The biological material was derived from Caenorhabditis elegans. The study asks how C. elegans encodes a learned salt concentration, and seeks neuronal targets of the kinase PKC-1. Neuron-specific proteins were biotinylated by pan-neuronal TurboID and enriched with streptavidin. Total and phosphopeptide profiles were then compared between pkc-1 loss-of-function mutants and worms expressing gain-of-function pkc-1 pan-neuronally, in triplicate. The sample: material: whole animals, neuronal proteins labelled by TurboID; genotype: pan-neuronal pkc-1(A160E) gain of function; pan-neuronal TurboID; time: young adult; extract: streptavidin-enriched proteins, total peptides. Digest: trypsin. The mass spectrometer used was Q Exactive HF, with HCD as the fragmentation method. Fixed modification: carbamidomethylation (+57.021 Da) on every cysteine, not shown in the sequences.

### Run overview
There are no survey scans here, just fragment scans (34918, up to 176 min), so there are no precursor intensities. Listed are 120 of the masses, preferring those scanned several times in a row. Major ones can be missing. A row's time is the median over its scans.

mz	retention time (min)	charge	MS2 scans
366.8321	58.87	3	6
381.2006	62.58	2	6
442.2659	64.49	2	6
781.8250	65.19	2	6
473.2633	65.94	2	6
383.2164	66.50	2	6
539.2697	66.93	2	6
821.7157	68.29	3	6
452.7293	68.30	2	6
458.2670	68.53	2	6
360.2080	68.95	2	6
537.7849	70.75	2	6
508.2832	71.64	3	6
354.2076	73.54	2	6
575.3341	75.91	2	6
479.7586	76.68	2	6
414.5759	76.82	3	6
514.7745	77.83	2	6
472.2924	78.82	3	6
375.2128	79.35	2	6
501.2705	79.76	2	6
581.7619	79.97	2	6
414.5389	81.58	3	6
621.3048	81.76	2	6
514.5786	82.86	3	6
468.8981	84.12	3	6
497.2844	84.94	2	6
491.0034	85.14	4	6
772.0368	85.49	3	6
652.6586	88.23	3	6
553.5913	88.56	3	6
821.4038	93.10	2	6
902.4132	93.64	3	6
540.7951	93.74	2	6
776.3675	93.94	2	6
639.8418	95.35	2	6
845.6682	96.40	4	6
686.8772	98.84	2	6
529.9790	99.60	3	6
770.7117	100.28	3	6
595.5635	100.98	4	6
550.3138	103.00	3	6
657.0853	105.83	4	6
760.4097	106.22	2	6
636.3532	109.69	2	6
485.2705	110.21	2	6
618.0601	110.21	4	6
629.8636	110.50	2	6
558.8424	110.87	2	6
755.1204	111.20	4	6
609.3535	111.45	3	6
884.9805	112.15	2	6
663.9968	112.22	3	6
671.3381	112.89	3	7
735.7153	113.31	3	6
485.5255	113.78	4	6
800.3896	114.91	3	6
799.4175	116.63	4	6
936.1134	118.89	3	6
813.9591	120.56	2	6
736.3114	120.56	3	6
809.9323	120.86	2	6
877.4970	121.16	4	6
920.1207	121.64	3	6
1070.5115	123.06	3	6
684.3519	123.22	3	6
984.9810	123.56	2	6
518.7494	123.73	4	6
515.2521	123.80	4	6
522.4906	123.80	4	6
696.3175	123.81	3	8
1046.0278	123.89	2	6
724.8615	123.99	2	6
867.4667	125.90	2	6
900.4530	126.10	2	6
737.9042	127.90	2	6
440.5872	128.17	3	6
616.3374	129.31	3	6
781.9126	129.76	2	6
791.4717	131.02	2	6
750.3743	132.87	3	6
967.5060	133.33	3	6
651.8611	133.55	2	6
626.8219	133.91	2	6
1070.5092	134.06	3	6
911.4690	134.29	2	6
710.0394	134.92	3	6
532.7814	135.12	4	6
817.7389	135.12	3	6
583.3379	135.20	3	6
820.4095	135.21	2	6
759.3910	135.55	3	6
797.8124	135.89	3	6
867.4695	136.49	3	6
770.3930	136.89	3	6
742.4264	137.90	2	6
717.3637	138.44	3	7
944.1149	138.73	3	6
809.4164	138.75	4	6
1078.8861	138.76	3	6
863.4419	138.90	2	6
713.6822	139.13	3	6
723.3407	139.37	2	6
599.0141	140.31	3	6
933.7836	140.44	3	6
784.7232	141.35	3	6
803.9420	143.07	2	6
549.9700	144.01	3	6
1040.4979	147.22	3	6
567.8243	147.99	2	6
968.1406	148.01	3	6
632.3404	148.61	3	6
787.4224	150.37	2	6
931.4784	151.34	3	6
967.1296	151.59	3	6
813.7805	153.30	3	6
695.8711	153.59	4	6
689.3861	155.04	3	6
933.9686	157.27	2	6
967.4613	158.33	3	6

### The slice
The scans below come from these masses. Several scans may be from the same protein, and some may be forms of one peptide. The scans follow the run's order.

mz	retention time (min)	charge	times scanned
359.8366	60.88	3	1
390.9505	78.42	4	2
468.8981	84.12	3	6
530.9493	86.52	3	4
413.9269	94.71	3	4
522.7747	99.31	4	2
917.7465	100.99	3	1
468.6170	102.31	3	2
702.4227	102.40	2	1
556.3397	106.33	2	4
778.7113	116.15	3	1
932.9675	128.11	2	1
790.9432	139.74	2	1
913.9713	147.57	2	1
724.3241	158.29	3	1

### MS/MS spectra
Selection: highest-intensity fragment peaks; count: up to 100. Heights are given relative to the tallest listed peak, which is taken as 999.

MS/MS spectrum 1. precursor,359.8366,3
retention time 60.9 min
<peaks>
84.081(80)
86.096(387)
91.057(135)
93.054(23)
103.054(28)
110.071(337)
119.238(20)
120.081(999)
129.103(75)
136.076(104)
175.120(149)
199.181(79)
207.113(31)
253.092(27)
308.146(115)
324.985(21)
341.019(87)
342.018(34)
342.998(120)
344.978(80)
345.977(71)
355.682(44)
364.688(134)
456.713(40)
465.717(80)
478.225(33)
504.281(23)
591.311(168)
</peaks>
Marked peaks:
- y1, 175.120
- y4, 504.281
- y5, 591.311
- y6^2+, 364.688
- y8^2+, 465.717
- y6-H2O^2+, 355.682
- y8-H2O^2+, 456.713
- a2, 207.113
- internal-DH, 253.092
- immonium L/I, 86.096
- immonium H, 110.071
- immonium F, 120.081
Top hit: FSDHSSLER [secure, 99%]
From: Small ribosomal subunit protein mS39 (let-630, Q9N584)

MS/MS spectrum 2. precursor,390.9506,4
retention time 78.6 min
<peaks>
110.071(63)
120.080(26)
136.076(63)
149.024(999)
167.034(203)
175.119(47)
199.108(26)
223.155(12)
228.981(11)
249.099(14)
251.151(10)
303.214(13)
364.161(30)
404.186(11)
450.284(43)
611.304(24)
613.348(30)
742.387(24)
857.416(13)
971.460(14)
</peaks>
Marked peaks:
- y1, 175.119
- y2, 303.214
- y3, 450.284
- y4, 613.348
- y5, 742.387
- y6, 857.416
- y7, 971.460
- y9^2+, 611.304
- internal-PEH, 364.161
- immonium H, 110.071
- immonium F, 120.080
- immonium Y, 136.076
Top hit: IPEHINDEYFKR [secure, 99%]
From: Large ribosomal subunit protein eL6 (rpl-6, P47991)

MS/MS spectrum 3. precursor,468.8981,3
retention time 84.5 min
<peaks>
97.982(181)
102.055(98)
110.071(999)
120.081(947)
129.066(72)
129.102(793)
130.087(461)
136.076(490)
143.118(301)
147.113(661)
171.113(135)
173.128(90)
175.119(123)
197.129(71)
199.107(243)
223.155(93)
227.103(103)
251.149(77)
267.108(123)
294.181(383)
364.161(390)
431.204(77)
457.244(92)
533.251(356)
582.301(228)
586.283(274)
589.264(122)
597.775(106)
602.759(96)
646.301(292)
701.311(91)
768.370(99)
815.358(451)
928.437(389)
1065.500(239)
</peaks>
Against scan 2, the neutral mass is about 156.10 Da lighter. Shifted by that mass: scan 2's y2 to 147.113 (y1 here), y3 to 294.181 (y2 here), y4 to 457.244 (y3 here), y5 to 586.283 (y4 here), y6 to 701.311 (y5 here).
Marked peaks:
- y1, 147.113
- y2, 294.181
- y3, 457.244
- y4, 586.283
- y5, 701.311
- y6, 815.358
- y7, 928.437
- y8, 1065.500
- y8^2+, 533.251
- y9^2+, 597.775
- y10^2+, 646.301
- y10^3+, 431.204
- y1-H2O, 129.102
- y1-NH3, 130.087
- y9-NH3^2+, 589.264
- internal-PE-CO, 199.107
- internal-HI-CO, 223.155
- internal-PE, 227.103
- internal-HI, 251.149
- internal-EH, 267.108
- internal-PEH, 364.161
- immonium E, 102.055
- immonium H, 110.071
- immonium F, 120.081
- immonium Y, 136.076
Top hit: IPEHINDEYFK [secure, 99%]
From: Large ribosomal subunit protein eL6 (rpl-6, P47991)

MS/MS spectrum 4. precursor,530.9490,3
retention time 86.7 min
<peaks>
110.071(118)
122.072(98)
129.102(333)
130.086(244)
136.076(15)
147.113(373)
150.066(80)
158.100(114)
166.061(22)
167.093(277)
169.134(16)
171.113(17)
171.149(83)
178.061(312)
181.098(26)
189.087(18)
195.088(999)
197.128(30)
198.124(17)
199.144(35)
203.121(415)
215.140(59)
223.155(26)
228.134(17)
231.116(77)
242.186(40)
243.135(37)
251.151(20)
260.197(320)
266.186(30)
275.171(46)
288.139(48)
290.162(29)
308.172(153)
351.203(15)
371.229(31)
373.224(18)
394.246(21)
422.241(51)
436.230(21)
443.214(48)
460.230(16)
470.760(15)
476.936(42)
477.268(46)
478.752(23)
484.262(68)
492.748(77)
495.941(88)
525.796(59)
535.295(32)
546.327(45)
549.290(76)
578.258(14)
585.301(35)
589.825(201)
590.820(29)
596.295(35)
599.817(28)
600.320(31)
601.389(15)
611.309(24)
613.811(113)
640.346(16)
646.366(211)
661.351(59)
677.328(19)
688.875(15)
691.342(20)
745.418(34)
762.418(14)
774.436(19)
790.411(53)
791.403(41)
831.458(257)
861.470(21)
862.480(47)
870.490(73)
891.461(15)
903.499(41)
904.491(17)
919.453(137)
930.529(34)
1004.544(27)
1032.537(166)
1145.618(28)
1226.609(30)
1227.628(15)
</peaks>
Marked peaks: -
Top hit: none found

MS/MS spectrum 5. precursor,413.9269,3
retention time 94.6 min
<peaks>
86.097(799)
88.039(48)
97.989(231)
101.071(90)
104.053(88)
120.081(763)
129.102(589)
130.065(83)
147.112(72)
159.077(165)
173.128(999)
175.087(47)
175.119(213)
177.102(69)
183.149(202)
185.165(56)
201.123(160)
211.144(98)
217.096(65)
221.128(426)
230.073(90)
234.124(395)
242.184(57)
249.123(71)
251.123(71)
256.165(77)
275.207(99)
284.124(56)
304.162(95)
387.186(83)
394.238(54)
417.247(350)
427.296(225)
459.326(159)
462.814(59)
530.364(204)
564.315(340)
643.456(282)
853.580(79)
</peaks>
Marked peaks:
- y1, 147.112
- y2, 275.207
- y4, 459.326
- y5, 530.364
- y8, 853.580
- y8^2+, 427.296
- y9^2+, 462.814
- b2, 201.123
- b4, 387.186
- y1-H2O, 129.102
- a2, 173.128
- internal-LAA, 256.165
- internal-DAP, 284.124
- immonium L/I, 86.097
- immonium D, 88.039
Top hit: TVDAPILAAIKK [secure, 99%]
From: Large ribosomal subunit protein eL6 (rpl-6, P47991)

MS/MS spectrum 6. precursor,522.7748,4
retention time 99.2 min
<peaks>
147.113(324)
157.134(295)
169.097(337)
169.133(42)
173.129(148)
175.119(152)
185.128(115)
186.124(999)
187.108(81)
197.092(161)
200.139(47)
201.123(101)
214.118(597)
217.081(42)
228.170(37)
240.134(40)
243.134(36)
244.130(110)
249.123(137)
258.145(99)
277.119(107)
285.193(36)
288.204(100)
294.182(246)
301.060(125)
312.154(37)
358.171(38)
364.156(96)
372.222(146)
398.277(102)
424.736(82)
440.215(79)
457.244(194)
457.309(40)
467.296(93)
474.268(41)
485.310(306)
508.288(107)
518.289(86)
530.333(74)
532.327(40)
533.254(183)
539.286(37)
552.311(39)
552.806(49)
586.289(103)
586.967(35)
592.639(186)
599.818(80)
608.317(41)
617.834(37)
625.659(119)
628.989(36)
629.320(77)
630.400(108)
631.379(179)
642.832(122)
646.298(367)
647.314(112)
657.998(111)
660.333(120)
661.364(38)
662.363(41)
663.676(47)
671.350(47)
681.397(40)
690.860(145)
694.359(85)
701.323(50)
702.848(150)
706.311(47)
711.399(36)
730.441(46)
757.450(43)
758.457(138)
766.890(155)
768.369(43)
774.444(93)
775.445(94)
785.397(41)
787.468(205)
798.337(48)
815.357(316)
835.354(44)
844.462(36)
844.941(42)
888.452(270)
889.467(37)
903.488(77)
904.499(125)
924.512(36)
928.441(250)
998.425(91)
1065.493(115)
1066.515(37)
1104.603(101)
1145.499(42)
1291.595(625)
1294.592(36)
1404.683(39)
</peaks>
Against scan 3, the neutral mass is about 683.40 Da heavier. Recurring here: scan 3's y1, y2, y4, y6, y7, y8, y8^2+ and y10^2+.
Marked peaks:
- y1, 147.113
- y2, 294.182
- y4, 586.289
- y6, 815.357
- y7, 928.441
- y8, 1065.493
- y8^2+, 533.254
- y10, 1291.595
- y10^2+, 646.298
- y11, 1404.683
- y11^2+, 702.848
- y12^2+, 766.890
- y14^2+, 844.941
- y15^2+, 888.452
- y15^3+, 592.639
- y16^3+, 625.659
- y17^3+, 663.676
- b2, 214.118
- b5, 457.244
- y6-NH3, 798.337
- b2-NH3, 197.092
- b5-NH3, 440.215
- b6-NH3, 539.286
- a2, 186.124
- a3, 285.193
- internal-VS-H2O, 169.097
- internal-VS, 187.108
- internal-VK, 228.170
- internal-VSG, 244.130
- internal-NVSG, 358.171
- internal-SGVK, 372.222
- internal-GVKI, 398.277
- internal-PEHIND, 706.311
Top hit: VNVSGVKIPEHINDEYFK [secure, 99%]
From: Large ribosomal subunit protein eL6 (rpl-6, P47991)

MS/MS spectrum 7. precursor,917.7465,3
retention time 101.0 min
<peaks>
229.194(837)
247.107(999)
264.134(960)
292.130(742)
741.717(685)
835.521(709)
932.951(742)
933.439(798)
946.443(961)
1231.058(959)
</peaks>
Marked peaks:
- y8, 946.443
- y17^2+, 932.951
- b2, 292.130
- a2, 264.134
Top hit: QYSSFNCGPGINTLEHEGLSCPQR [uncertain, 60%]
From: DUF19 domain-containing protein (nspg-9, O17954), if the peptide is right

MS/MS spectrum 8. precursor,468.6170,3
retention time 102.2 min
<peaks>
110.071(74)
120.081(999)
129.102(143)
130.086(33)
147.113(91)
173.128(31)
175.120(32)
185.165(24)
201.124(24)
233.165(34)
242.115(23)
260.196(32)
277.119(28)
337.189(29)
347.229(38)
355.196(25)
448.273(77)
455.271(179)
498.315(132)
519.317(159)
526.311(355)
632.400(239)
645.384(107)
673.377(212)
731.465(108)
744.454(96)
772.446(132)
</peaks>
Marked peaks:
- y1, 147.113
- y2, 260.196
- y3, 347.229
- y4, 448.273
- y5, 519.317
- y6, 632.400
- y7, 731.465
- b4, 455.271
- b5, 526.311
- b6, 673.377
- b6^2+, 337.189
- b7, 772.446
- y1-H2O, 129.102
- y1-NH3, 130.086
- a5, 498.315
- a6, 645.384
- a7, 744.454
- internal-SL-CO, 173.128
- internal-SL, 201.124
- immonium F, 120.081
Top hit: RIGQAFVIATSLK [secure, 99%]
From: Large ribosomal subunit protein eL6 (rpl-6, P47991)

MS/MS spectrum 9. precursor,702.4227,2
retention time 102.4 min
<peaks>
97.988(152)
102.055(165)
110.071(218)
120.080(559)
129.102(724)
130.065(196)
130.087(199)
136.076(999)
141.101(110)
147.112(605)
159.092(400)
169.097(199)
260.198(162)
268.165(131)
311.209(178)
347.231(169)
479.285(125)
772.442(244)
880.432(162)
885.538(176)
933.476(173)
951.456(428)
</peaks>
The same neutral mass as scan 8, at another charge and at about the same time. The peaks in common include scan 8's b7, y1, y2 and y3.
Marked peaks:
- y1, 147.112
- y2, 260.198
- y3, 347.231
- b7, 772.442
- b8, 885.538
- y1-H2O, 129.102
- y1-NH3, 130.087
- immonium F, 120.080
Top hit: RIGQAFVIATSLK [probable, 90%]
From: Large ribosomal subunit protein eL6 (rpl-6, P47991)

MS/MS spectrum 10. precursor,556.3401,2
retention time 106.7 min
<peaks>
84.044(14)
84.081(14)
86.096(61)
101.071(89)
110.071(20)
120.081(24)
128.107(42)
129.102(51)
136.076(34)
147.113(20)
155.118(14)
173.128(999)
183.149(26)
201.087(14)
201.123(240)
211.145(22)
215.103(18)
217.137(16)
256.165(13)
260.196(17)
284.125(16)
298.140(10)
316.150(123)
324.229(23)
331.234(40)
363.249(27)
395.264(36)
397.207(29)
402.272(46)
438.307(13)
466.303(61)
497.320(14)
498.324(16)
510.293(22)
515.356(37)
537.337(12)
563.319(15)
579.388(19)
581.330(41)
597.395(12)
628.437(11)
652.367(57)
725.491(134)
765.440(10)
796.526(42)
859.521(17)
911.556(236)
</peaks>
Against scan 5, the neutral mass is about 128.09 Da lighter. The peaks in common include that scan's b2 and y1. Moved by the same mass, divided by the ion's charge: that scan's y4 to 331.234 (y3 here), y5 to 402.272 (y4 here), y8 to 725.491 (y7 here), y8^2+ to 363.249 (y7^2+ here).
Marked peaks:
- y1, 147.113
- y2, 260.196
- y3, 331.234
- y4, 402.272
- y5, 515.356
- y6, 628.437
- y7, 725.491
- y7^2+, 363.249
- y8, 796.526
- y9, 911.556
- b2, 201.123
- b3, 316.150
- y1-H2O, 129.102
- y5-NH3, 498.324
- b3-H2O, 298.140
- a2, 173.128
- internal-PI-CO, 183.149
- internal-PI, 211.145
- internal-VD, 215.103
- internal-LAA, 256.165
- internal-DAP, 284.125
- internal-PIL, 324.229
- internal-APIL, 395.264
- internal-DAPI, 397.207
- internal-PILAA, 466.303
- internal-PILAAI, 579.388
- immonium K-NH3, 84.081
- immonium L/I, 86.096
Top hit: TVDAPILAAIK [secure, 99%]
From: Large ribosomal subunit protein eL6 (rpl-6, P47991)

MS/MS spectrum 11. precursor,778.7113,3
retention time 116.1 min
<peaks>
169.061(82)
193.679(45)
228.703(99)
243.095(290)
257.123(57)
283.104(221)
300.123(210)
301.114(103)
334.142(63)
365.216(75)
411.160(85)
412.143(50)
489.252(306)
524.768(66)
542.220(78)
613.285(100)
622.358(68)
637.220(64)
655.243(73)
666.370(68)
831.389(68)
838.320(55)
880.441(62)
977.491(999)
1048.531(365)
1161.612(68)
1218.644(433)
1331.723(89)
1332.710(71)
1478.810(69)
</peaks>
Marked peaks:
- y3, 365.216
- y5, 622.358
- y7, 880.441
- y8, 977.491
- y8^2+, 489.252
- y9, 1048.531
- y9^2+, 524.768
- y10, 1161.612
- y11, 1218.644
- y12, 1331.723
- y12^2+, 666.370
- y13, 1478.810
- b2, 243.095
- b3, 300.123
- b5, 542.220
- b8-H2O, 838.320
- internal-QQ, 257.123
- internal-EGN-H2O, 283.104
- internal-EGN, 301.114
- internal-DAF, 334.142
- internal-PEEEK, 613.285
Top hit: (+42.01)-AEGNQQDAFLGLAPEEEKFAK [secure, 99%]
From: Mitochondrial carrier (mtch-1, H2KYJ5)

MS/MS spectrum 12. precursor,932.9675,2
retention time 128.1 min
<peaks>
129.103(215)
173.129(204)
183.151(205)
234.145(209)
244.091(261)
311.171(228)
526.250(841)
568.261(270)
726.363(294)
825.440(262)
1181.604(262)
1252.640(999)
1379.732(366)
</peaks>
Marked peaks:
- y2, 234.145
- y4, 526.250
- y6, 726.363
- y7, 825.440
- y10, 1181.604
- y11, 1252.640
- y1-H2O, 129.103
- internal-NE, 244.091
Top hit: AANENLAENLVSIYESK [probable, 90%]
From: Small ribosomal subunit protein mS39 (let-630, Q9N584)

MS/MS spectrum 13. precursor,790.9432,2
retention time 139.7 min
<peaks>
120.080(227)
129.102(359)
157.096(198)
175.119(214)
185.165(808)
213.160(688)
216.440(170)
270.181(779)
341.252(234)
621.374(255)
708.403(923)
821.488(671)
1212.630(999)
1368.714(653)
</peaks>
Marked peaks:
- y1, 175.119
- y5, 621.374
- y6, 708.403
- y7, 821.488
- y10, 1212.630
- y12, 1368.714
- b2, 213.160
- b3, 270.181
- a2, 185.165
- internal-VG-CO, 129.102
- internal-VG, 157.096
- immonium F, 120.080
Top hit: LVGVNNYLSSLVFR [secure, 99%]
From: Small ribosomal subunit protein mS39 (let-630, Q9N584)

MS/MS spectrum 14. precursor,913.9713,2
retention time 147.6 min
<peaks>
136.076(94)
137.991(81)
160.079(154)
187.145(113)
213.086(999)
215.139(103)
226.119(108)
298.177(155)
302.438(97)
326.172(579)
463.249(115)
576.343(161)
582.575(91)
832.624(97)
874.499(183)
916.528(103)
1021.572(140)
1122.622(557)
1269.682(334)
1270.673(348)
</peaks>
Marked peaks:
- y5, 463.249
- y6, 576.343
- y9, 874.499
- y10, 1021.572
- y11, 1122.622
- y12, 1269.682
- internal-PDI, 326.172
Top hit: MTPDIFTFNALLSSAAK [probable, 90%]
From: Small ribosomal subunit protein mS39 (let-630, Q9N584)

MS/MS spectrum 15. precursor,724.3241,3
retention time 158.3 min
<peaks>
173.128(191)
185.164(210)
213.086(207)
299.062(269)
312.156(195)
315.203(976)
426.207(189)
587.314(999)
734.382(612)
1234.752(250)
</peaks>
Marked peaks:
- y3, 315.203
- y7, 587.314
- y8, 734.382
- internal-PD, 213.086
- internal-PDV, 312.156
Top hit: VDMPDVGEMMANFFGGSAPAK [uncertain, 60%]
From: ER membrane protein complex subunit 7 homolog (C35D10.1, Q8WQG1), if the peptide is right

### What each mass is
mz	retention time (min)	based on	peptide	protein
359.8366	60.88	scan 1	FSDHSSLER	let-630
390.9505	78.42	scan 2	IPEHINDEYFKR	rpl-6
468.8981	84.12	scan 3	IPEHINDEYFK	rpl-6
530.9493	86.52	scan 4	no label	-
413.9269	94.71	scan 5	TVDAPILAAIKK	rpl-6
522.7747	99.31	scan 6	VNVSGVKIPEHINDEYFK	rpl-6
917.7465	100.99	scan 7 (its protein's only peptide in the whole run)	QYSSFNCGPGINTLEHEGLSCPQR (uncertain)	nspg-9, if the peptide is right (rests on one peptide)
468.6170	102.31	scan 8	RIGQAFVIATSLK	rpl-6
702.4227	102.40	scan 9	RIGQAFVIATSLK	rpl-6
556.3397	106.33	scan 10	TVDAPILAAIK	rpl-6
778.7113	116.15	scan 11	(+42.01)-AEGNQQDAFLGLAPEEEKFAK	mtch-1
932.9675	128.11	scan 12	AANENLAENLVSIYESK	let-630
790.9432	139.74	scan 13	LVGVNNYLSSLVFR	let-630
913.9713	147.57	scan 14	MTPDIFTFNALLSSAAK	let-630
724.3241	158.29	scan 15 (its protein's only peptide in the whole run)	VDMPDVGEMMANFFGGSAPAK (uncertain)	C35D10.1, if the peptide is right (rests on one peptide)

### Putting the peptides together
- Scans 1, 12, 13 and 14: 4 peptides of Small ribosomal subunit protein mS39 (let-630, Q9N584). These scans cover residues 225-233, 277-293, 394-410 and 454-467 of its 664 residues.
- Scans 2, 3, 5, 6, 8, 9 and 10: 6 peptides of Large ribosomal subunit protein eL6 (rpl-6, P47991). These scans cover residues 116-147 and 178-189 of its 217 residues.